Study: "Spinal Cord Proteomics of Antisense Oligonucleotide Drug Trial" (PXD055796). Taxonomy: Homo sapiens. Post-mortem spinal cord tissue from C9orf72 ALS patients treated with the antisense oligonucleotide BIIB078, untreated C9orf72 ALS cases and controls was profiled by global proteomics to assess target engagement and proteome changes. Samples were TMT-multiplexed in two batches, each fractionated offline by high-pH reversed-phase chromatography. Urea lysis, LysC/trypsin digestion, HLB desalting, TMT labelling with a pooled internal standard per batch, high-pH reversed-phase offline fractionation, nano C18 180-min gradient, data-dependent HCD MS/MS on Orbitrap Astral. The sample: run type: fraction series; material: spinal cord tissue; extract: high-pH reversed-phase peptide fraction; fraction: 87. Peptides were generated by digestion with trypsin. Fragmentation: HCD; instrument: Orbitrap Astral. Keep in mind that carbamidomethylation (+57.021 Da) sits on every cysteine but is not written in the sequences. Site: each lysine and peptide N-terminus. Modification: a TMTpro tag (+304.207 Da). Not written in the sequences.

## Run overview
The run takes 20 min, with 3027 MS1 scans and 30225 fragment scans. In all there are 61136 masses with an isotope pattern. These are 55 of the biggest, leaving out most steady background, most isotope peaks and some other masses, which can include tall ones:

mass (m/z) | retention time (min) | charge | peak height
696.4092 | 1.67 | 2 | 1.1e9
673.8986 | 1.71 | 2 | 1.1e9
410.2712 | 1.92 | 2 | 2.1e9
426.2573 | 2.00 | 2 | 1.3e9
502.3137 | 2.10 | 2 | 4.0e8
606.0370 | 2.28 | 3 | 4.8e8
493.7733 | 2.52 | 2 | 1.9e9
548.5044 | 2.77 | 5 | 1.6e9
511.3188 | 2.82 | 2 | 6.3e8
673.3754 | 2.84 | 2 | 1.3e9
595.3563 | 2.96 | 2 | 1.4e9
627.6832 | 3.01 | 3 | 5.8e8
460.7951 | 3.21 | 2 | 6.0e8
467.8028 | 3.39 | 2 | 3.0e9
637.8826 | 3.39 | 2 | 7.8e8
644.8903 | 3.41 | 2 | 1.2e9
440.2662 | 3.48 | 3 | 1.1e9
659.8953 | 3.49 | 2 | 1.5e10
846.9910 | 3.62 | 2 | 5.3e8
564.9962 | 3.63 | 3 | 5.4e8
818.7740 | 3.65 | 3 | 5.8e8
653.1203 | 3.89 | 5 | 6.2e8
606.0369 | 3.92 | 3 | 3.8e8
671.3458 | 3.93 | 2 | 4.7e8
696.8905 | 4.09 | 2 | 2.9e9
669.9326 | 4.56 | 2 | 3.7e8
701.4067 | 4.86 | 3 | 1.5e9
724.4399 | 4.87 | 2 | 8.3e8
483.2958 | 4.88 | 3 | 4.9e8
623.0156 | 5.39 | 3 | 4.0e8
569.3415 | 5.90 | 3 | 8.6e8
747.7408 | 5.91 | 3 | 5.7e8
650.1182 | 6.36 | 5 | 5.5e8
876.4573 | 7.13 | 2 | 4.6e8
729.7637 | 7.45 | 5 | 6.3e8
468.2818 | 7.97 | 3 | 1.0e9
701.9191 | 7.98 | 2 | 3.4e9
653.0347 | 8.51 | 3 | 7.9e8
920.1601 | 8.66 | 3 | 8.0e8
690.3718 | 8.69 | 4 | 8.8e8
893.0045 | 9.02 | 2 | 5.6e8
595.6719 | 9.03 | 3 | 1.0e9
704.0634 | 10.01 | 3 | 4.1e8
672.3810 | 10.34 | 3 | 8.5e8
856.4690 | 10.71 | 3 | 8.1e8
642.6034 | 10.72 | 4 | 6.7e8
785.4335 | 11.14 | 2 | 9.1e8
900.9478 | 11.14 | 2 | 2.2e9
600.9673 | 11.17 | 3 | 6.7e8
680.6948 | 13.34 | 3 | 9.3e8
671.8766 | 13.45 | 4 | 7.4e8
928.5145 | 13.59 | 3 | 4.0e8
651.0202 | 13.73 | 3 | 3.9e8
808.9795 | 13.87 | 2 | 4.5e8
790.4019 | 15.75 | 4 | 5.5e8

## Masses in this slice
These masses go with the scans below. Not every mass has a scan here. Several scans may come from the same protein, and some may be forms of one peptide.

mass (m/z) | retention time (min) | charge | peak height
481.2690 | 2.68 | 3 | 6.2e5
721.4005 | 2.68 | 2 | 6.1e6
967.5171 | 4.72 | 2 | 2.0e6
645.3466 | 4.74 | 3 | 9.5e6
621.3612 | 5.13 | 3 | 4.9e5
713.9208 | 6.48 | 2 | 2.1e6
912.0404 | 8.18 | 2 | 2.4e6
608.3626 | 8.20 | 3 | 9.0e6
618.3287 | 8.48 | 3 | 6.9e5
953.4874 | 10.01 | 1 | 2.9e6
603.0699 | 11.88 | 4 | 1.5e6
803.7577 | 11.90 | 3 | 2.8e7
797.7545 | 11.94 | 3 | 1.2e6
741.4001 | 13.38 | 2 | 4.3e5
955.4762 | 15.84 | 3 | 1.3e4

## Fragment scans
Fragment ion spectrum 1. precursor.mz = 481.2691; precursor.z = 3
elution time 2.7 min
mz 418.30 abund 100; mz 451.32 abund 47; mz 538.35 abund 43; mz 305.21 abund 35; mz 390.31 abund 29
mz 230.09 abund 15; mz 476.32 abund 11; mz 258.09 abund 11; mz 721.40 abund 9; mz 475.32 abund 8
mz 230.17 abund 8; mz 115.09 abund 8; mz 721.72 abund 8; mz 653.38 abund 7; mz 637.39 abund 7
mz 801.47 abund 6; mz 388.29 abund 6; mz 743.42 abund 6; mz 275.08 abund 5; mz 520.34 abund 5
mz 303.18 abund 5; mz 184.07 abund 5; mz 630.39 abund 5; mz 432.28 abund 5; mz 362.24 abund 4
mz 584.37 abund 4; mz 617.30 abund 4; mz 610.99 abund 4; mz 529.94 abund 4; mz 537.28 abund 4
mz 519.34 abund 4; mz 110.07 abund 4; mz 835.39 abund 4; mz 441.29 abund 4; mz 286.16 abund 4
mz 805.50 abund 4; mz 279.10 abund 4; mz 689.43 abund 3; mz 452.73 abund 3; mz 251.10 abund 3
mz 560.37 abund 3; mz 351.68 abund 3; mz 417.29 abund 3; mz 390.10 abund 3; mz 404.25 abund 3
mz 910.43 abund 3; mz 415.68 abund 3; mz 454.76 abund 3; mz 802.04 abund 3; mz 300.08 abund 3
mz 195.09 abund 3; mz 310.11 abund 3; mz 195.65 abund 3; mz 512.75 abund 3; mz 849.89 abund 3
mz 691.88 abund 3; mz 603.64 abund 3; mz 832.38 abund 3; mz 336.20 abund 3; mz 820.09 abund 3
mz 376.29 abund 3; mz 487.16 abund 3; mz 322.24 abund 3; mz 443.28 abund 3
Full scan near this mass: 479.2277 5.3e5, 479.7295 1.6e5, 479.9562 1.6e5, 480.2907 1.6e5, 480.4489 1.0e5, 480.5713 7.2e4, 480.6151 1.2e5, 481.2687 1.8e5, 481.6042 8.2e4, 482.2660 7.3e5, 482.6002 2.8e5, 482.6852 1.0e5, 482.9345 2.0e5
Leading candidate: IPCNDSK
Confidence: fairly confident
Source protein: Eukaryotic translation initiation factor 3 subunit I (EIF3I, Q13347)
Ion assignments:
mz 418.30 abund 100 (b1); mz 451.32 abund 47 (y1); mz 538.35 abund 43 (y2); mz 305.21 abund 35 (whole tag); mz 390.31 abund 29 (a1)
mz 230.09 abund 15 (internal PC-CO); mz 476.32 abund 11 (?); mz 258.09 abund 11 (internal PC); mz 721.40 abund 9 (prec²⁺); mz 475.32 abund 8 (?)
mz 230.17 abund 8 (?); mz 115.09 abund 8 (?); mz 721.72 abund 8 (?); mz 653.38 abund 7 (y3); mz 637.39 abund 7 (?)
mz 801.47 abund 6 (?); mz 388.29 abund 6 (?); mz 743.42 abund 6 (?); mz 275.08 abund 5 (internal CN); mz 520.34 abund 5 (y2-H2O)
mz 303.18 abund 5 (?); mz 184.07 abund 5 (?); mz 630.39 abund 5 (?); mz 432.28 abund 5 (?); mz 362.24 abund 4 (?)
mz 584.37 abund 4 (?); mz 617.30 abund 4 (?); mz 610.99 abund 4 (?); mz 529.94 abund 4 (?); mz 537.28 abund 4 (?)
mz 519.34 abund 4 (?); mz 110.07 abund 4 (?); mz 835.39 abund 4 (?); mz 441.29 abund 4 (?); mz 286.16 abund 4 (?)
mz 805.50 abund 4 (?); mz 279.10 abund 4 (?); mz 689.43 abund 3 (?); mz 452.73 abund 3 (?); mz 251.10 abund 3 (?)
mz 560.37 abund 3 (?); mz 351.68 abund 3 (?); mz 417.29 abund 3 (?); mz 390.10 abund 3 (internal CND); mz 404.25 abund 3 (?)
mz 910.43 abund 3 (y5-NH3); mz 415.68 abund 3 (?); mz 454.76 abund 3 (?); mz 802.04 abund 3 (?); mz 300.08 abund 3 (?)
mz 195.09 abund 3 (?); mz 310.11 abund 3 (?); mz 195.65 abund 3 (?); mz 512.75 abund 3 (y6²⁺); mz 849.89 abund 3 (?)
mz 691.88 abund 3 (?); mz 603.64 abund 3 (?); mz 832.38 abund 3 (?); mz 336.20 abund 3 (?); mz 820.09 abund 3 (?)
mz 376.29 abund 3 (?); mz 487.16 abund 3 (internal PCND); mz 322.24 abund 3 (?); mz 443.28 abund 3 (?)

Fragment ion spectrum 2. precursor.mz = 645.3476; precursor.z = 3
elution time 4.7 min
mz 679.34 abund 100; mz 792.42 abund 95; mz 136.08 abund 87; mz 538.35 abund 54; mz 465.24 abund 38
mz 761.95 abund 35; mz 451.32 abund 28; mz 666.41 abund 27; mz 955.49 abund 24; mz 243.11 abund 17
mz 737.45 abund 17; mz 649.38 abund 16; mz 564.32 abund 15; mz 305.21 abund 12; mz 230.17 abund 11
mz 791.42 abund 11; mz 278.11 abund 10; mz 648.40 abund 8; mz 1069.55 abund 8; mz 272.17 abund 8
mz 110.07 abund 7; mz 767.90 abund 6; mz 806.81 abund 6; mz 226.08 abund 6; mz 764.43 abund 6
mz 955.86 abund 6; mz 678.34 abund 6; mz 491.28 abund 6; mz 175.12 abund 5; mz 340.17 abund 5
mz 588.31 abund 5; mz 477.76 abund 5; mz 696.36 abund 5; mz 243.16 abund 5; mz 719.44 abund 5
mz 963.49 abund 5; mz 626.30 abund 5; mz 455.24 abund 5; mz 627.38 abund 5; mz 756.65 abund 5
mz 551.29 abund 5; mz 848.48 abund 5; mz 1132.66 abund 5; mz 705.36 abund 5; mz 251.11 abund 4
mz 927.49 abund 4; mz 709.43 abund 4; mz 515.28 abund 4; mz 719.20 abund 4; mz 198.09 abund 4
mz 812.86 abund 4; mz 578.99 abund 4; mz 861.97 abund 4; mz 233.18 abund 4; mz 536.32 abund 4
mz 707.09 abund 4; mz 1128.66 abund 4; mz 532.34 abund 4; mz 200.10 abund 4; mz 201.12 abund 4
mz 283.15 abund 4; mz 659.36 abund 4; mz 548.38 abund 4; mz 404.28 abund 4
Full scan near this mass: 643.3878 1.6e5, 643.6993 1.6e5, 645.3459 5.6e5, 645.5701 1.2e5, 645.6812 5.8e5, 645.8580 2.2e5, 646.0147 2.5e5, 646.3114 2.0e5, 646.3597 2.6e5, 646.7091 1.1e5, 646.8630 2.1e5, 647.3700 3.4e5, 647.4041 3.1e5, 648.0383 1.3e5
Leading candidate: CVDLYNQAQSK
Confidence: confident
Source protein: Growth arrest-specific protein 7 (GAS7, O60861)
Ion assignments:
mz 679.34 abund 100 (b3); mz 792.42 abund 95 (b4); mz 136.08 abund 87 (Imm-Y); mz 538.35 abund 54 (y2); mz 465.24 abund 38 (b1)
mz 761.95 abund 35 (?); mz 451.32 abund 28 (y1); mz 666.41 abund 27 (y3); mz 955.49 abund 24 (b5); mz 243.11 abund 17 (internal NQ)
mz 737.45 abund 17 (y4); mz 649.38 abund 16 (y3-NH3); mz 564.32 abund 15 (b2); mz 305.21 abund 12 (whole tag); mz 230.17 abund 11 (?)
mz 791.42 abund 11 (?); mz 278.11 abund 10 (internal YN); mz 648.40 abund 8 (y3-H2O); mz 1069.55 abund 8 (b6); mz 272.17 abund 8 (?)
mz 110.07 abund 7 (?); mz 767.90 abund 6 (?); mz 806.81 abund 6 (?); mz 226.08 abund 6 (?); mz 764.43 abund 6 (a4)
mz 955.86 abund 6 (?); mz 678.34 abund 6 (?); mz 491.28 abund 6 (?); mz 175.12 abund 5 (?); mz 340.17 abund 5 (?)
mz 588.31 abund 5 (?); mz 477.76 abund 5 (?); mz 696.36 abund 5 (?); mz 243.16 abund 5 (?); mz 719.44 abund 5 (y4-H2O)
mz 963.49 abund 5 (?); mz 626.30 abund 5 (?); mz 455.24 abund 5 (?); mz 627.38 abund 5 (?); mz 756.65 abund 5 (?)
mz 551.29 abund 5 (?); mz 848.48 abund 5 (y5-NH3); mz 1132.66 abund 5 (?); mz 705.36 abund 5 (?); mz 251.11 abund 4 (?)
mz 927.49 abund 4 (?); mz 709.43 abund 4 (?); mz 515.28 abund 4 (?); mz 719.20 abund 4 (?); mz 198.09 abund 4 (?)
mz 812.86 abund 4 (?); mz 578.99 abund 4 (?); mz 861.97 abund 4 (?); mz 233.18 abund 4 (?); mz 536.32 abund 4 (a2)
mz 707.09 abund 4 (?); mz 1128.66 abund 4 (?); mz 532.34 abund 4 (?); mz 200.10 abund 4 (internal QA); mz 201.12 abund 4 (?)
mz 283.15 abund 4 (?); mz 659.36 abund 4 (?); mz 548.38 abund 4 (?); mz 404.28 abund 4 (?)

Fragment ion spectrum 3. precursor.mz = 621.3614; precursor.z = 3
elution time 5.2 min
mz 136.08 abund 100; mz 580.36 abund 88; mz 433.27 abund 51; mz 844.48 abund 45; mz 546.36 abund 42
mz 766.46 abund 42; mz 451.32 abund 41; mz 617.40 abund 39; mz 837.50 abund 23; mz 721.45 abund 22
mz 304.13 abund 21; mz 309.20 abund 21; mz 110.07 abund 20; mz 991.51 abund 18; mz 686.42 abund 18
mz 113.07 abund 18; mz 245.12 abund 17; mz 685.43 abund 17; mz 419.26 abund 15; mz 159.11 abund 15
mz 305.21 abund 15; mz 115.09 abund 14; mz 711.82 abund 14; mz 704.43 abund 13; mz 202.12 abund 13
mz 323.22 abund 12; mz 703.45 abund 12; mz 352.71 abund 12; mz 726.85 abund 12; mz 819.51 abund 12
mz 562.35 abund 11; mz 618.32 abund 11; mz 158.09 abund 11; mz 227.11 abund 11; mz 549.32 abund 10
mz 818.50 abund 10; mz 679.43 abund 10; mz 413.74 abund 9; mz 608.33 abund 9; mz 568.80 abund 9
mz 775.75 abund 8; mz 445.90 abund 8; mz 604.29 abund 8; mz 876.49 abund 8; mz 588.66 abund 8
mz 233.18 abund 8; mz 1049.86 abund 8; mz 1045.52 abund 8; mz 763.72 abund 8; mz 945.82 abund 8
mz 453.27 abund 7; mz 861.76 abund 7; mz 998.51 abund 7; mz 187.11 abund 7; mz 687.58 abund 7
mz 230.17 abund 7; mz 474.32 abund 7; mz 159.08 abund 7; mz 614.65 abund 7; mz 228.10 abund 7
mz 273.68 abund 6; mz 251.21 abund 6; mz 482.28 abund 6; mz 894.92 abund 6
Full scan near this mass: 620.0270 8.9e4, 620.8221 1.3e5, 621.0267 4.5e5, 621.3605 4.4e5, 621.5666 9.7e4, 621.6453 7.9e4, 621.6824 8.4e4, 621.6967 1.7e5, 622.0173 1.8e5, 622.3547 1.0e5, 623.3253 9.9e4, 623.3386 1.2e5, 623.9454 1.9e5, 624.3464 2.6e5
Leading candidate: QLASRYASVEK at M+2
Confidence: fairly confident
Source protein: Growth arrest-specific protein 7 (GAS7, O60861)
Ion assignments:
mz 136.08 abund 100 (Imm-Y); mz 580.36 abund 88 (y2); mz 433.27 abund 51 (b1); mz 844.48 abund 45 (?); mz 546.36 abund 42 (b2)
mz 766.46 abund 42 (y4); mz 451.32 abund 41 (y1); mz 617.40 abund 39 (b3); mz 837.50 abund 23 (y5); mz 721.45 abund 22 (?)
mz 304.13 abund 21 (?); mz 309.20 abund 21 (?); mz 110.07 abund 20 (?); mz 991.51 abund 18 (?); mz 686.42 abund 18 (b4-H2O)
mz 113.07 abund 18 (?); mz 245.12 abund 17 (?); mz 685.43 abund 17 (?); mz 419.26 abund 15 (?); mz 159.11 abund 15 (internal SV-CO)
mz 305.21 abund 15 (whole tag); mz 115.09 abund 14 (?); mz 711.82 abund 14 (?); mz 704.43 abund 13 (b4); mz 202.12 abund 13 (?)
mz 323.22 abund 12 (?); mz 703.45 abund 12 (?); mz 352.71 abund 12 (?); mz 726.85 abund 12 (?); mz 819.51 abund 12 (?)
mz 562.35 abund 11 (y2-H2O); mz 618.32 abund 11 (?); mz 158.09 abund 11 (?); mz 227.11 abund 11 (?); mz 549.32 abund 10 (?)
mz 818.50 abund 10 (?); mz 679.43 abund 10 (y3); mz 413.74 abund 9 (?); mz 608.33 abund 9 (?); mz 568.80 abund 9 (?)
mz 775.75 abund 8 (?); mz 445.90 abund 8 (?); mz 604.29 abund 8 (?); mz 876.49 abund 8 (?); mz 588.66 abund 8 (?)
mz 233.18 abund 8 (?); mz 1049.86 abund 8 (?); mz 1045.52 abund 8 (?); mz 763.72 abund 8 (?); mz 945.82 abund 8 (?)
mz 453.27 abund 7 (?); mz 861.76 abund 7 (?); mz 998.51 abund 7 (?); mz 187.11 abund 7 (internal SV); mz 687.58 abund 7 (?)
mz 230.17 abund 7 (?); mz 474.32 abund 7 (?); mz 159.08 abund 7 (internal AS); mz 614.65 abund 7 (?); mz 228.10 abund 7 (?)
mz 273.68 abund 6 (?); mz 251.21 abund 6 (?); mz 482.28 abund 6 (?); mz 894.92 abund 6 (?)

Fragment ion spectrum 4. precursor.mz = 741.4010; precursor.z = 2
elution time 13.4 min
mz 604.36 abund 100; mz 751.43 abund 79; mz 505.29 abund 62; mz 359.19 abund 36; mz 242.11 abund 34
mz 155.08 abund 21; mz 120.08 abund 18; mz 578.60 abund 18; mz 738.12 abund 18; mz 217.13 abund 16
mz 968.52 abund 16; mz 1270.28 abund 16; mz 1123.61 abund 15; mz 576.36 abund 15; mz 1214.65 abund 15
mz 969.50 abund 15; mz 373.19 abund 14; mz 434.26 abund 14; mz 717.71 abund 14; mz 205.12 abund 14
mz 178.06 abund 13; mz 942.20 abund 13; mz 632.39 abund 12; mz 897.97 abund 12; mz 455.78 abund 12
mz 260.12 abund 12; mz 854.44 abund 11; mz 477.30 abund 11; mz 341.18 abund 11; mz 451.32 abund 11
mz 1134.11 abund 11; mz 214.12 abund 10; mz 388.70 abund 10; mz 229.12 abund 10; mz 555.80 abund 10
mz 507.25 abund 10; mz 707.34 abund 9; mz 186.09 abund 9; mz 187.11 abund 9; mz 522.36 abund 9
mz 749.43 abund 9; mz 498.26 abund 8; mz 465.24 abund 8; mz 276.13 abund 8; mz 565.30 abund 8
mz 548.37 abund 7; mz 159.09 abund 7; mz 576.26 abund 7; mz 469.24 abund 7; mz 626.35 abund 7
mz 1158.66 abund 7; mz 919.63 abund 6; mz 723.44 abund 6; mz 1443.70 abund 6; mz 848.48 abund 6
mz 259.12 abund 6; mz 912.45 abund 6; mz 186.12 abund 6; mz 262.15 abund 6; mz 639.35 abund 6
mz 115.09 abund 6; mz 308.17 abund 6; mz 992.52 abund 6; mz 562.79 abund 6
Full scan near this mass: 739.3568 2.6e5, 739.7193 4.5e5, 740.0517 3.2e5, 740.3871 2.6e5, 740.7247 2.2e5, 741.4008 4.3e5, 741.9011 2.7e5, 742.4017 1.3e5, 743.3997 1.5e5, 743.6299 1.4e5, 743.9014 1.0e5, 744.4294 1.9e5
Leading candidate: EAVFPFQPGSV
Confidence: confident
Source protein: Galectin-1 (LGALS1, P09382)
Ion assignments:
mz 604.36 abund 100 (b3); mz 751.43 abund 79 (b4); mz 505.29 abund 62 (b2); mz 359.19 abund 36 (y4); mz 242.11 abund 34 (internal PGS)
mz 155.08 abund 21 (internal PG); mz 120.08 abund 18 (Imm-F); mz 578.60 abund 18 (?); mz 738.12 abund 18 (?); mz 217.13 abund 16 (?)
mz 968.52 abund 16 (?); mz 1270.28 abund 16 (?); mz 1123.61 abund 15 (b7); mz 576.36 abund 15 (a3); mz 1214.65 abund 15 (?)
mz 969.50 abund 15 (?); mz 373.19 abund 14 (internal PFQ); mz 434.26 abund 14 (b1); mz 717.71 abund 14 (?); mz 205.12 abund 14 (y2)
mz 178.06 abund 13 (?); mz 942.20 abund 13 (?); mz 632.39 abund 12 (?); mz 897.97 abund 12 (?); mz 455.78 abund 12 (?)
mz 260.12 abund 12 (?); mz 854.44 abund 11 (?); mz 477.30 abund 11 (a2); mz 341.18 abund 11 (y4-H2O); mz 451.32 abund 11 (?)
mz 1134.11 abund 11 (?); mz 214.12 abund 10 (?); mz 388.70 abund 10 (?); mz 229.12 abund 10 (?); mz 555.80 abund 10 (?)
mz 507.25 abund 10 (?); mz 707.34 abund 9 (?); mz 186.09 abund 9 (?); mz 187.11 abund 9 (y2-H2O); mz 522.36 abund 9 (?)
mz 749.43 abund 9 (?); mz 498.26 abund 8 (?); mz 465.24 abund 8 (?); mz 276.13 abund 8 (internal FQ); mz 565.30 abund 8 (?)
mz 548.37 abund 7 (?); mz 159.09 abund 7 (?); mz 576.26 abund 7 (?); mz 469.24 abund 7 (y5-H2O); mz 626.35 abund 7 (?)
mz 1158.66 abund 7 (?); mz 919.63 abund 6 (?); mz 723.44 abund 6 (a4); mz 1443.70 abund 6 (?); mz 848.48 abund 6 (b5)
mz 259.12 abund 6 (?); mz 912.45 abund 6 (?); mz 186.12 abund 6 (?); mz 262.15 abund 6 (?); mz 639.35 abund 6 (?)
mz 115.09 abund 6 (?); mz 308.17 abund 6 (?); mz 992.52 abund 6 (?); mz 562.79 abund 6 (?)

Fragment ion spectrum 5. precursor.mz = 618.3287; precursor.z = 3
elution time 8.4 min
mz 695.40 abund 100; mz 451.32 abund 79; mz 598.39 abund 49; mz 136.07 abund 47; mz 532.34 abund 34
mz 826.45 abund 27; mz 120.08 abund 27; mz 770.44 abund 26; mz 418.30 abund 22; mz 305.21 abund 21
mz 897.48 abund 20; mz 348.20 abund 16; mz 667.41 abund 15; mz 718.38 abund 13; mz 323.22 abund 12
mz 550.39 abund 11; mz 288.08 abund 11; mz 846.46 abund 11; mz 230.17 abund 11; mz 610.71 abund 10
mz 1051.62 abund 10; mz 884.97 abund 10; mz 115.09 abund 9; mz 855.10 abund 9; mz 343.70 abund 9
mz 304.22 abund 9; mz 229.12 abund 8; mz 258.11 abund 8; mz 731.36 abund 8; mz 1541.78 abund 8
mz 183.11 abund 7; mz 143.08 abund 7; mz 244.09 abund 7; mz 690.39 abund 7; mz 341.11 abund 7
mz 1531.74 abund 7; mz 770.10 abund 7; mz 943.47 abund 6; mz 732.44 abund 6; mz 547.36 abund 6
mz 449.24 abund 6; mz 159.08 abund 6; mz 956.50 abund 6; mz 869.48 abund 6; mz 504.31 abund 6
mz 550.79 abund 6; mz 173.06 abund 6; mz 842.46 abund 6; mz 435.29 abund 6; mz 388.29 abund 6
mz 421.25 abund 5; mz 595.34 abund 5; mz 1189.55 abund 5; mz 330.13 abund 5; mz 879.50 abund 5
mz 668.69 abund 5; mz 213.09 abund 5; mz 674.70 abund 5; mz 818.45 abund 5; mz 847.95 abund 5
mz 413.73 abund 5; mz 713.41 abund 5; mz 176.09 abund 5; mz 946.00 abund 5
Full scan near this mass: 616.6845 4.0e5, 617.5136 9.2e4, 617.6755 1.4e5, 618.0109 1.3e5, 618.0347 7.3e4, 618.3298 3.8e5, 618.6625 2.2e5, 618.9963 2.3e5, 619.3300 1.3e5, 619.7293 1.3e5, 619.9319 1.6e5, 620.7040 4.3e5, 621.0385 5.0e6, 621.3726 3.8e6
Leading candidate: INYMAADGDFK
Confidence: confident
Source protein: Galectin-1 (LGALS1, P09382)
Ion assignments:
mz 695.40 abund 100 (b3); mz 451.32 abund 79 (y1); mz 598.39 abund 49 (y2); mz 136.07 abund 47 (Imm-Y); mz 532.34 abund 34 (b2)
mz 826.45 abund 27 (b4); mz 120.08 abund 27 (Imm-F); mz 770.44 abund 26 (y4); mz 418.30 abund 22 (b1); mz 305.21 abund 21 (whole tag)
mz 897.48 abund 20 (b5); mz 348.20 abund 16 (y3-H2O²⁺); mz 667.41 abund 15 (a3); mz 718.38 abund 13 (?); mz 323.22 abund 12 (?)
mz 550.39 abund 11 (?); mz 288.08 abund 11 (internal DGD); mz 846.46 abund 11 (?); mz 230.17 abund 11 (?); mz 610.71 abund 10 (?)
mz 1051.62 abund 10 (?); mz 884.97 abund 10 (?); mz 115.09 abund 9 (internal AA-CO); mz 855.10 abund 9 (?); mz 343.70 abund 9 (?)
mz 304.22 abund 9 (?); mz 229.12 abund 8 (?); mz 258.11 abund 8 (internal AAD); mz 731.36 abund 8 (?); mz 1541.78 abund 8 (?)
mz 183.11 abund 7 (?); mz 143.08 abund 7 (internal AA); mz 244.09 abund 7 (internal ADG); mz 690.39 abund 7 (?); mz 341.11 abund 7 (?)
mz 1531.74 abund 7 (?); mz 770.10 abund 7 (?); mz 943.47 abund 6 (?); mz 732.44 abund 6 (?); mz 547.36 abund 6 (?)
mz 449.24 abund 6 (?); mz 159.08 abund 6 (?); mz 956.50 abund 6 (y6); mz 869.48 abund 6 (a5); mz 504.31 abund 6 (?)
mz 550.79 abund 6 (?); mz 173.06 abund 6 (internal DG); mz 842.46 abund 6 (?); mz 435.29 abund 6 (?); mz 388.29 abund 6 (?)
mz 421.25 abund 5 (?); mz 595.34 abund 5 (?); mz 1189.55 abund 5 (?); mz 330.13 abund 5 (?); mz 879.50 abund 5 (?)
mz 668.69 abund 5 (?); mz 213.09 abund 5 (?); mz 674.70 abund 5 (?); mz 818.45 abund 5 (?); mz 847.95 abund 5 (?)
mz 413.73 abund 5 (?); mz 713.41 abund 5 (y3); mz 176.09 abund 5 (?); mz 946.00 abund 5 (?)

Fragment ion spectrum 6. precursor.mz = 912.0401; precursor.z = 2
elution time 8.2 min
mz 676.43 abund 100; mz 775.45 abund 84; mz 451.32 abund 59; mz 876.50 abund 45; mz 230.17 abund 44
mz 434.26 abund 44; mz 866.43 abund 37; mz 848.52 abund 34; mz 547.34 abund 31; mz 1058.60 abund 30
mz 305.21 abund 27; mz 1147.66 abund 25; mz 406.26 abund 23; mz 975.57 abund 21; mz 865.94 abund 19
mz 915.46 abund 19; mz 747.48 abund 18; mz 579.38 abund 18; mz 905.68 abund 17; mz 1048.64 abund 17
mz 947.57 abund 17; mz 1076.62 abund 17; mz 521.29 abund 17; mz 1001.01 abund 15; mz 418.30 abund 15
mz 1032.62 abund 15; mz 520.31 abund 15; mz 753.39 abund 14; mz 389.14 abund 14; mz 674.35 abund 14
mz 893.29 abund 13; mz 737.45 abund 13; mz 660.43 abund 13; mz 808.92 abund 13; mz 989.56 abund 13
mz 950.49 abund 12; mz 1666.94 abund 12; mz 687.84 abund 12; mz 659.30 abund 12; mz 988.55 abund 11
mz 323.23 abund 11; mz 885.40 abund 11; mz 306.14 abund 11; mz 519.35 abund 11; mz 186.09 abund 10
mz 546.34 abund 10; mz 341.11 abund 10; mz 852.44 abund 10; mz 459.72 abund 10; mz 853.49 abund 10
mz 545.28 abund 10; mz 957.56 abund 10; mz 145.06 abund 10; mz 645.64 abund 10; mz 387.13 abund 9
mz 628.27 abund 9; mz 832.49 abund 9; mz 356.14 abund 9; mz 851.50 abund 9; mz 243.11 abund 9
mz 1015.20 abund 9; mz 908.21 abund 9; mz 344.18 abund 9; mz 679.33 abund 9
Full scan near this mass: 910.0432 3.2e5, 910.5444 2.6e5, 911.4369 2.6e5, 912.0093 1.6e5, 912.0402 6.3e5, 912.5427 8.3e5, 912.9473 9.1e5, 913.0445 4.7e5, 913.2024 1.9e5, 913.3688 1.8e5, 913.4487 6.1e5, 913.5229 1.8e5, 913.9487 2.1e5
Leading candidate: ELLDTVTAPQK
Confidence: confident
Source protein: Pigment epithelium-derived factor (SERPINF1, P36955)
Ion assignments:
mz 676.43 abund 100 (y3); mz 775.45 abund 84 (b4); mz 451.32 abund 59 (y1); mz 876.50 abund 45 (b5); mz 230.17 abund 44 (?)
mz 434.26 abund 44 (b1); mz 866.43 abund 37 (?); mz 848.52 abund 34 (y5); mz 547.34 abund 31 (b2); mz 1058.60 abund 30 (b7-H2O)
mz 305.21 abund 27 (whole tag); mz 1147.66 abund 25 (b8); mz 406.26 abund 23 (a1); mz 975.57 abund 21 (b6); mz 865.94 abund 19 (?)
mz 915.46 abund 19 (?); mz 747.48 abund 18 (y4); mz 579.38 abund 18 (y2); mz 905.68 abund 17 (?); mz 1048.64 abund 17 (y7)
mz 947.57 abund 17 (y6); mz 1076.62 abund 17 (b7); mz 521.29 abund 17 (?); mz 1001.01 abund 15 (?); mz 418.30 abund 15 (?)
mz 1032.62 abund 15 (?); mz 520.31 abund 15 (?); mz 753.39 abund 14 (?); mz 389.14 abund 14 (?); mz 674.35 abund 14 (?)
mz 893.29 abund 13 (?); mz 737.45 abund 13 (?); mz 660.43 abund 13 (b3); mz 808.92 abund 13 (?); mz 989.56 abund 13 (?)
mz 950.49 abund 12 (?); mz 1666.94 abund 12 (?); mz 687.84 abund 12 (?); mz 659.30 abund 12 (?); mz 988.55 abund 11 (?)
mz 323.23 abund 11 (?); mz 885.40 abund 11 (?); mz 306.14 abund 11 (?); mz 519.35 abund 11 (a2); mz 186.09 abund 10 (?)
mz 546.34 abund 10 (?); mz 341.11 abund 10 (?); mz 852.44 abund 10 (?); mz 459.72 abund 10 (?); mz 853.49 abund 10 (?)
mz 545.28 abund 10 (?); mz 957.56 abund 10 (b6-H2O); mz 145.06 abund 10 (?); mz 645.64 abund 10 (?); mz 387.13 abund 9 (?)
mz 628.27 abund 9 (?); mz 832.49 abund 9 (?); mz 356.14 abund 9 (?); mz 851.50 abund 9 (?); mz 243.11 abund 9 (?)
mz 1015.20 abund 9 (?); mz 908.21 abund 9 (?); mz 344.18 abund 9 (?); mz 679.33 abund 9 (?)

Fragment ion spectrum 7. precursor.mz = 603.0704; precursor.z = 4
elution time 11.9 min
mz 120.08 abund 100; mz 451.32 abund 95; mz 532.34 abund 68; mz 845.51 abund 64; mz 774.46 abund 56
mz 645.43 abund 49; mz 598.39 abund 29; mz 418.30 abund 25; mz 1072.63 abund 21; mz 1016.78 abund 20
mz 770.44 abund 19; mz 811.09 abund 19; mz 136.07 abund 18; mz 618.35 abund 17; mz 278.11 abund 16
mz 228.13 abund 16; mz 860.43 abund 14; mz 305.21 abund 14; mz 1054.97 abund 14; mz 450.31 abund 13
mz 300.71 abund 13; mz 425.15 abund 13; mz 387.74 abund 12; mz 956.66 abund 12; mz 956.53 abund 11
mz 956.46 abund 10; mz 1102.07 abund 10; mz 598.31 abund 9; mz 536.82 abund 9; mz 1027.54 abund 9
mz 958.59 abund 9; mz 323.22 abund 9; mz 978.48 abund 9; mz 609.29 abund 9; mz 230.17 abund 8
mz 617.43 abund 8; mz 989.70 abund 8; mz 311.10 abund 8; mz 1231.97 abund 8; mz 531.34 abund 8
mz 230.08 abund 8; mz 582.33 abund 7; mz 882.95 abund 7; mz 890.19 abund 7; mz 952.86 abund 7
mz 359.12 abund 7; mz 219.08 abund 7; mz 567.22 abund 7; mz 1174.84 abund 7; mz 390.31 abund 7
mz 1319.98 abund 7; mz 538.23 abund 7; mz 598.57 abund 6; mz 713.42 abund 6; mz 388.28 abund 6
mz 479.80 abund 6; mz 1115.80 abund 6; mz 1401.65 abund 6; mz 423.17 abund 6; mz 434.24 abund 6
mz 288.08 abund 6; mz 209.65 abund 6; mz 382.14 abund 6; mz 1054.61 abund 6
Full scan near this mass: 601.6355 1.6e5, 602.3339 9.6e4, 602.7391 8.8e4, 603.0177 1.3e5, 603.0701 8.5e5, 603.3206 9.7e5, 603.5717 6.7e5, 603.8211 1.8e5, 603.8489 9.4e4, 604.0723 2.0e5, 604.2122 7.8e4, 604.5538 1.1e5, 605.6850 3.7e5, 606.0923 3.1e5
Relative to scan 5, the neutral mass is about 556.29 Da heavier. The peaks in common include scan 5's b1, b2, y1, y2, y3 and y4.
Leading candidate: LNLEAINYM[+15.9949]AADGDFK
Confidence: confident
Source protein: Galectin-1 (LGALS1, P09382)
Ion assignments:
mz 120.08 abund 100 (Imm-F); mz 451.32 abund 95 (y1); mz 532.34 abund 68 (b2); mz 845.51 abund 64 (b5); mz 774.46 abund 56 (b4)
mz 645.43 abund 49 (b3); mz 598.39 abund 29 (y2); mz 418.30 abund 25 (b1); mz 1072.63 abund 21 (b7); mz 1016.78 abund 20 (?)
mz 770.44 abund 19 (y4); mz 811.09 abund 19 (?); mz 136.07 abund 18 (Imm-Y); mz 618.35 abund 17 (?); mz 278.11 abund 16 (internal NY)
mz 228.13 abund 16 (internal NL); mz 860.43 abund 14 (?); mz 305.21 abund 14 (whole tag); mz 1054.97 abund 14 (?); mz 450.31 abund 13 (?)
mz 300.71 abund 13 (?); mz 425.15 abund 13 (internal NYM[+15.9949]); mz 387.74 abund 12 (?); mz 956.66 abund 12 (?); mz 956.53 abund 11 (?)
mz 956.46 abund 10 (?); mz 1102.07 abund 10 (?); mz 598.31 abund 9 (?); mz 536.82 abund 9 (?); mz 1027.54 abund 9 (y7)
mz 958.59 abund 9 (b6); mz 323.22 abund 9 (?); mz 978.48 abund 9 (?); mz 609.29 abund 9 (?); mz 230.17 abund 8 (?)
mz 617.43 abund 8 (a3); mz 989.70 abund 8 (?); mz 311.10 abund 8 (internal YM[+15.9949]); mz 1231.97 abund 8 (?); mz 531.34 abund 8 (?)
mz 230.08 abund 8 (?); mz 582.33 abund 7 (?); mz 882.95 abund 7 (?); mz 890.19 abund 7 (?); mz 952.86 abund 7 (?)
mz 359.12 abund 7 (internal ADGD); mz 219.08 abund 7 (internal M[+15.9949]A); mz 567.22 abund 7 (?); mz 1174.84 abund 7 (?); mz 390.31 abund 7 (a1)
mz 1319.98 abund 7 (?); mz 538.23 abund 7 (internal INYM[+15.9949]); mz 598.57 abund 6 (prec-H2O⁴⁺); mz 713.42 abund 6 (y3); mz 388.28 abund 6 (?)
mz 479.80 abund 6 (?); mz 1115.80 abund 6 (?); mz 1401.65 abund 6 (?); mz 423.17 abund 6 (?); mz 434.24 abund 6 (?)
mz 288.08 abund 6 (internal DGD); mz 209.65 abund 6 (?); mz 382.14 abund 6 (internal YM[+15.9949]A); mz 1054.61 abund 6 (b7-H2O)

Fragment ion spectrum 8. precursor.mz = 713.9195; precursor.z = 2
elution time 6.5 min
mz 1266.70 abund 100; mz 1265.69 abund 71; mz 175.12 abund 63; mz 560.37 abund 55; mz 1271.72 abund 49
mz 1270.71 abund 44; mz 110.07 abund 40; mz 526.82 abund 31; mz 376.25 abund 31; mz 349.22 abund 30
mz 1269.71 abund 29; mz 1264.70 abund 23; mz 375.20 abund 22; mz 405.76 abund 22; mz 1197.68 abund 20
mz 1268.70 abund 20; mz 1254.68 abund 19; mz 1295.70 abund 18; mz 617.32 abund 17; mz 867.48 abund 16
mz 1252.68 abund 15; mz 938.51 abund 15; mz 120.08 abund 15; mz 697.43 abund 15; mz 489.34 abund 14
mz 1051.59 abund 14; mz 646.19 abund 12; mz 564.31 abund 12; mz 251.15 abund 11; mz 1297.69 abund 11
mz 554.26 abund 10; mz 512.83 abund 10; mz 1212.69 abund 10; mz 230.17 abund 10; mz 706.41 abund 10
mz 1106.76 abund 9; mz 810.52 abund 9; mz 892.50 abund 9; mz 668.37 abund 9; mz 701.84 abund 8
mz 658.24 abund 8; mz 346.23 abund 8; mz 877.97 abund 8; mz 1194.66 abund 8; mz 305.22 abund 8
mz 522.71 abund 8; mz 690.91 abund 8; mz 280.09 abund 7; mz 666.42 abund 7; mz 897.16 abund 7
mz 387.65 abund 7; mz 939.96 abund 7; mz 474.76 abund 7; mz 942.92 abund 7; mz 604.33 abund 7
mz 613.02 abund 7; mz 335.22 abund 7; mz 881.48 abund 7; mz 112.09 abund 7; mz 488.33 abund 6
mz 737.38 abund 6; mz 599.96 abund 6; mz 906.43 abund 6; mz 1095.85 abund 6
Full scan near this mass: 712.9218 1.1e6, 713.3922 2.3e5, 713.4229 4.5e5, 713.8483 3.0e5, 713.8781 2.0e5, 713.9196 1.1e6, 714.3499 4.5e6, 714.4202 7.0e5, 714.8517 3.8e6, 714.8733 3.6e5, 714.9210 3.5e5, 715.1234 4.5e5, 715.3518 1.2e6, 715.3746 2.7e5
Leading candidate: ALAHLLEAER
Confidence: confident
Source protein: ProSAAS (PCSK1N, Q9UHG2)
Ion assignments:
mz 1266.70 abund 100 (?); mz 1265.69 abund 71 (?); mz 175.12 abund 63 (y1); mz 560.37 abund 55 (b3); mz 1271.72 abund 49 (?)
mz 1270.71 abund 44 (?); mz 110.07 abund 40 (Imm-H); mz 526.82 abund 31 (b7²⁺); mz 376.25 abund 31 (b1); mz 349.22 abund 30 (?)
mz 1269.71 abund 29 (?); mz 1264.70 abund 23 (?); mz 375.20 abund 22 (y3); mz 405.76 abund 22 (b5²⁺); mz 1197.68 abund 20 (?)
mz 1268.70 abund 20 (?); mz 1254.68 abund 19 (?); mz 1295.70 abund 18 (?); mz 617.32 abund 17 (y5); mz 867.48 abund 16 (y7)
mz 1252.68 abund 15 (?); mz 938.51 abund 15 (y8); mz 120.08 abund 15 (?); mz 697.43 abund 15 (b4); mz 489.34 abund 14 (b2)
mz 1051.59 abund 14 (y9); mz 646.19 abund 12 (?); mz 564.31 abund 12 (?); mz 251.15 abund 11 (?); mz 1297.69 abund 11 (?)
mz 554.26 abund 10 (?); mz 512.83 abund 10 (?); mz 1212.69 abund 10 (?); mz 230.17 abund 10 (?); mz 706.41 abund 10 (?)
mz 1106.76 abund 9 (?); mz 810.52 abund 9 (b5); mz 892.50 abund 9 (?); mz 668.37 abund 9 (?); mz 701.84 abund 8 (?)
mz 658.24 abund 8 (?); mz 346.23 abund 8 (?); mz 877.97 abund 8 (?); mz 1194.66 abund 8 (?); mz 305.22 abund 8 (whole tag)
mz 522.71 abund 8 (?); mz 690.91 abund 8 (?); mz 280.09 abund 7 (?); mz 666.42 abund 7 (?); mz 897.16 abund 7 (?)
mz 387.65 abund 7 (?); mz 939.96 abund 7 (?); mz 474.76 abund 7 (?); mz 942.92 abund 7 (?); mz 604.33 abund 7 (?)
mz 613.02 abund 7 (?); mz 335.22 abund 7 (?); mz 881.48 abund 7 (?); mz 112.09 abund 7 (Imm-R-NH3); mz 488.33 abund 6 (?)
mz 737.38 abund 6 (?); mz 599.96 abund 6 (?); mz 906.43 abund 6 (?); mz 1095.85 abund 6 (?)

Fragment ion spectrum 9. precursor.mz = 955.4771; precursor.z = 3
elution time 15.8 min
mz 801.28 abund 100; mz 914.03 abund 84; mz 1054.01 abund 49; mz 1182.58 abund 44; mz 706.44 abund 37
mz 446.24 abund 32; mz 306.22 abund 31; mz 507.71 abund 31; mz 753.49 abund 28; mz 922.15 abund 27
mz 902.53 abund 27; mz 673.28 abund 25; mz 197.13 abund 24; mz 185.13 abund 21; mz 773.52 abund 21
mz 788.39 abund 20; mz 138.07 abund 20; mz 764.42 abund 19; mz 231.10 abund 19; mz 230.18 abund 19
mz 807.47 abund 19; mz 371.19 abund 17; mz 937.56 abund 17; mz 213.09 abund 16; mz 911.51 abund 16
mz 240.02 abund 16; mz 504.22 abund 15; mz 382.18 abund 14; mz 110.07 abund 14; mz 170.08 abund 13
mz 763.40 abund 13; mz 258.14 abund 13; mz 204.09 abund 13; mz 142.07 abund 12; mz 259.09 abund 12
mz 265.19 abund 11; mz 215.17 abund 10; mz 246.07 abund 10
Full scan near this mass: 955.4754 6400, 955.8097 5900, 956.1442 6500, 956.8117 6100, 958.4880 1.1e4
Leading candidate: none found

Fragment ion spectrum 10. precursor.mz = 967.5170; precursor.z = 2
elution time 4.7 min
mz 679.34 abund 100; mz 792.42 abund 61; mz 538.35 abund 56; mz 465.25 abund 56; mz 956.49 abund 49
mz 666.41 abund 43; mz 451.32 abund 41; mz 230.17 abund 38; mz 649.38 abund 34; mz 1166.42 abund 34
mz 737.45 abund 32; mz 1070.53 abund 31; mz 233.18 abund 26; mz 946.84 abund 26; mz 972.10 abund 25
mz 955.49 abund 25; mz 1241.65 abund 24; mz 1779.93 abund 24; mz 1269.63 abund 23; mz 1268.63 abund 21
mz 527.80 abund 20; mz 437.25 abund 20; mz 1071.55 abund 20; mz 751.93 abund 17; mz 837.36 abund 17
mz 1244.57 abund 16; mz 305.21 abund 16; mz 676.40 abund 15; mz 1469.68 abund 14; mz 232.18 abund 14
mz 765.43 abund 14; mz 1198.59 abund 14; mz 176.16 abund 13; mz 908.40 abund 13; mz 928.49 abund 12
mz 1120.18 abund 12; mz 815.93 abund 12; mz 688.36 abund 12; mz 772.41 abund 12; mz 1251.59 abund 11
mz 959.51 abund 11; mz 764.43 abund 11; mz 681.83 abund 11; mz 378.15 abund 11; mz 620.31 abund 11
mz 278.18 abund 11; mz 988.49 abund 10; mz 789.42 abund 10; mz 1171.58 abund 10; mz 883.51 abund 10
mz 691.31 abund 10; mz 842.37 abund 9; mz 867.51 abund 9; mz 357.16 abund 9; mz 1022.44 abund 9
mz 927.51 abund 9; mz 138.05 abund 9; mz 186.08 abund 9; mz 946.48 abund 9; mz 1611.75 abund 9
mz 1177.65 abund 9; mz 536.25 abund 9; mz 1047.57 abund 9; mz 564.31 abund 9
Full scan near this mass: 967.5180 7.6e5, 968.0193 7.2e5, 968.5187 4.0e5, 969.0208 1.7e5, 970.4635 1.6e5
The same neutral mass as scan 2, in a different charge state and at about the same time. Shared peaks include that scan's b2, b3, b4, b5, y1, y2, y3 and y4.
Leading candidate: CVDLYNQAQSK
Confidence: confident
Source protein: Growth arrest-specific protein 7 (GAS7, O60861)
Ion assignments:
mz 679.34 abund 100 (b3); mz 792.42 abund 61 (b4); mz 538.35 abund 56 (y2); mz 465.25 abund 56 (b1); mz 956.49 abund 49 (?)
mz 666.41 abund 43 (y3); mz 451.32 abund 41 (y1); mz 230.17 abund 38 (?); mz 649.38 abund 34 (y3-NH3); mz 1166.42 abund 34 (?)
mz 737.45 abund 32 (y4); mz 1070.53 abund 31 (?); mz 233.18 abund 26 (?); mz 946.84 abund 26 (?); mz 972.10 abund 25 (?)
mz 955.49 abund 25 (b5); mz 1241.65 abund 24 (?); mz 1779.93 abund 24 (?); mz 1269.63 abund 23 (b8 iso1); mz 1268.63 abund 21 (b8)
mz 527.80 abund 20 (?); mz 437.25 abund 20 (a1); mz 1071.55 abund 20 (?); mz 751.93 abund 17 (?); mz 837.36 abund 17 (?)
mz 1244.57 abund 16 (?); mz 305.21 abund 16 (?); mz 676.40 abund 15 (?); mz 1469.68 abund 14 (?); mz 232.18 abund 14 (?)
mz 765.43 abund 14 (?); mz 1198.59 abund 14 (?); mz 176.16 abund 13 (?); mz 908.40 abund 13 (?); mz 928.49 abund 12 (?)
mz 1120.18 abund 12 (?); mz 815.93 abund 12 (?); mz 688.36 abund 12 (?); mz 772.41 abund 12 (?); mz 1251.59 abund 11 (b8-NH3)
mz 959.51 abund 11 (?); mz 764.43 abund 11 (a4); mz 681.83 abund 11 (?); mz 378.15 abund 11 (?); mz 620.31 abund 11 (?)
mz 278.18 abund 11 (?); mz 988.49 abund 10 (?); mz 789.42 abund 10 (?); mz 1171.58 abund 10 (?); mz 883.51 abund 10 (?)
mz 691.31 abund 10 (?); mz 842.37 abund 9 (?); mz 867.51 abund 9 (?); mz 357.16 abund 9 (?); mz 1022.44 abund 9 (?)
mz 927.51 abund 9 (?); mz 138.05 abund 9 (?); mz 186.08 abund 9 (?); mz 946.48 abund 9 (?); mz 1611.75 abund 9 (?)
mz 1177.65 abund 9 (?); mz 536.25 abund 9 (?); mz 1047.57 abund 9 (?); mz 564.31 abund 9 (b2)

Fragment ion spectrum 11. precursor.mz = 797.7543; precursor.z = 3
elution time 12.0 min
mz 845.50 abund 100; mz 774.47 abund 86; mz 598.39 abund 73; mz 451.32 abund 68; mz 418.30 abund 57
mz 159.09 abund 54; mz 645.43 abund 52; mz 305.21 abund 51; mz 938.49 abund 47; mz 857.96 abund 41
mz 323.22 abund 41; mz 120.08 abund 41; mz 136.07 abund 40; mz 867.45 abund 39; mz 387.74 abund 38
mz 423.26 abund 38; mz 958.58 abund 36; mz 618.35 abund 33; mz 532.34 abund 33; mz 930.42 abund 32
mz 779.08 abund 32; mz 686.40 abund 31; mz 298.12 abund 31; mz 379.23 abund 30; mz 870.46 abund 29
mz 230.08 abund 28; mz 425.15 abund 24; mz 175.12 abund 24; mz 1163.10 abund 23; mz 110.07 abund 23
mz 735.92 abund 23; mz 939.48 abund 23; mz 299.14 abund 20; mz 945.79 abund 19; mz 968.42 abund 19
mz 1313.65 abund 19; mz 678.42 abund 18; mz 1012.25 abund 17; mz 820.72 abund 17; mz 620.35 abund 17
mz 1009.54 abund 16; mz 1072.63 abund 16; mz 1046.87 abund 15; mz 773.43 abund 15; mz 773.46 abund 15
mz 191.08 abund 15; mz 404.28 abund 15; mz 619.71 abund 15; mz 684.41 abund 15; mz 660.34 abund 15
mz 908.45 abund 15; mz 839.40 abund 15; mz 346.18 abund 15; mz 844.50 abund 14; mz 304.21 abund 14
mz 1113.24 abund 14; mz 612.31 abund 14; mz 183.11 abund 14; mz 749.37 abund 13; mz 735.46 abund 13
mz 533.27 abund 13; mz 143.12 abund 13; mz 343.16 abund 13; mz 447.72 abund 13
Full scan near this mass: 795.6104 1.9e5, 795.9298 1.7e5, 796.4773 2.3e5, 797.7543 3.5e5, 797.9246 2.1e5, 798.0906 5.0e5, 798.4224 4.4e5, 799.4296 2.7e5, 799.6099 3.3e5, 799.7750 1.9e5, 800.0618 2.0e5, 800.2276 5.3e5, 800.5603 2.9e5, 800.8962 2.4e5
Relative to scan 7, this peptide measures about 18.01 Da lighter. Recurring here: that scan's b2, b3, b4, b5, b6, b7, y1 and y2. Shifted by that mass: that scan's y7 to 1009.54.
Leading candidate: LNLEAINYM[+15.9949]AAD[-18.0106]GDFK
Confidence: tentative
Lower-ranked matches: LNLEAINYM[+15.9949]AADGD[-18.0106]FK - doubtful
Positional isomers that this scan does not fully resolve.
Source protein: Galectin-1 (LGALS1, P09382)
Ion assignments (best match):
mz 845.50 abund 100 (b5); mz 774.47 abund 86 (b4); mz 598.39 abund 73 (y2); mz 451.32 abund 68 (y1); mz 418.30 abund 57 (b1)
mz 159.09 abund 54 (?); mz 645.43 abund 52 (b3); mz 305.21 abund 51 (whole tag); mz 938.49 abund 47 (y6); mz 857.96 abund 41 (?)
mz 323.22 abund 41 (?); mz 120.08 abund 41 (Imm-F); mz 136.07 abund 40 (Imm-Y); mz 867.45 abund 39 (y5); mz 387.74 abund 38 (?)
mz 423.26 abund 38 (?); mz 958.58 abund 36 (b6); mz 618.35 abund 33 (?); mz 532.34 abund 33 (b2); mz 930.42 abund 32 (?)
mz 779.08 abund 32 (?); mz 686.40 abund 31 (?); mz 298.12 abund 31 (?); mz 379.23 abund 30 (?); mz 870.46 abund 29 (?)
mz 230.08 abund 28 (?); mz 425.15 abund 24 (internal NYM[+15.9949]); mz 175.12 abund 24 (?); mz 1163.10 abund 23 (?); mz 110.07 abund 23 (?)
mz 735.92 abund 23 (?); mz 939.48 abund 23 (?); mz 299.14 abund 20 (?); mz 945.79 abund 19 (?); mz 968.42 abund 19 (?)
mz 1313.65 abund 19 (?); mz 678.42 abund 18 (?); mz 1012.25 abund 17 (?); mz 820.72 abund 17 (?); mz 620.35 abund 17 (?)
mz 1009.54 abund 16 (y7); mz 1072.63 abund 16 (b7); mz 1046.87 abund 15 (?); mz 773.43 abund 15 (?); mz 773.46 abund 15 (?)
mz 191.08 abund 15 (?); mz 404.28 abund 15 (?); mz 619.71 abund 15 (?); mz 684.41 abund 15 (?); mz 660.34 abund 15 (?)
mz 908.45 abund 15 (?); mz 839.40 abund 15 (?); mz 346.18 abund 15 (?); mz 844.50 abund 14 (?); mz 304.21 abund 14 (?)
mz 1113.24 abund 14 (?); mz 612.31 abund 14 (?); mz 183.11 abund 14 (?); mz 749.37 abund 13 (?); mz 735.46 abund 13 (?)
mz 533.27 abund 13 (?); mz 143.12 abund 13 (?); mz 343.16 abund 13 (?); mz 447.72 abund 13 (?)

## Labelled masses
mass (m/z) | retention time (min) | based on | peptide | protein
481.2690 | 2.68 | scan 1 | IPCNDSK | EIF3I
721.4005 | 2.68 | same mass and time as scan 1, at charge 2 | IPCNDSK | EIF3I
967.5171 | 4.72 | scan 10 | CVDLYNQAQSK | GAS7
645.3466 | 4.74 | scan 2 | CVDLYNQAQSK | GAS7
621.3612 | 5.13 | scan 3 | QLASRYASVEK at M+2 | GAS7
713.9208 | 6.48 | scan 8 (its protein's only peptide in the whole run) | ALAHLLEAER | PCSK1N (rests on one peptide)
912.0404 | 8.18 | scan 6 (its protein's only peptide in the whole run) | ELLDTVTAPQK | SERPINF1 (rests on one peptide)
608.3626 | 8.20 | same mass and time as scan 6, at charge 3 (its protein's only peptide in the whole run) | ELLDTVTAPQK | SERPINF1 (rests on one peptide)
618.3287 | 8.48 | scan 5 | INYMAADGDFK | LGALS1
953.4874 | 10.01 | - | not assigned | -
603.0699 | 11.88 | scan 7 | LNLEAINYM[+15.9949]AADGDFK | LGALS1
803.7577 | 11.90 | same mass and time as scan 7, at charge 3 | LNLEAINYM[+15.9949]AADGDFK | LGALS1
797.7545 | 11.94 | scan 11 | LNLEAINYM[+15.9949]AAD[-18.0106]GDFK (site uncertain) | LGALS1
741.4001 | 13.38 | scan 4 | EAVFPFQPGSV | LGALS1
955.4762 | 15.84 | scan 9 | not assigned | -

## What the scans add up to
- Scans 2, 3 and 10: 2 peptides of Growth arrest-specific protein 7 (GAS7, O60861). These scans cover residues 328-338 and 386-396 of its 476 residues.
- Scans 4, 5, 7 and 11: 3 peptides of Galectin-1 (LGALS1, P09382). These scans cover residues 75-85 and 113-128 of its 135 residues.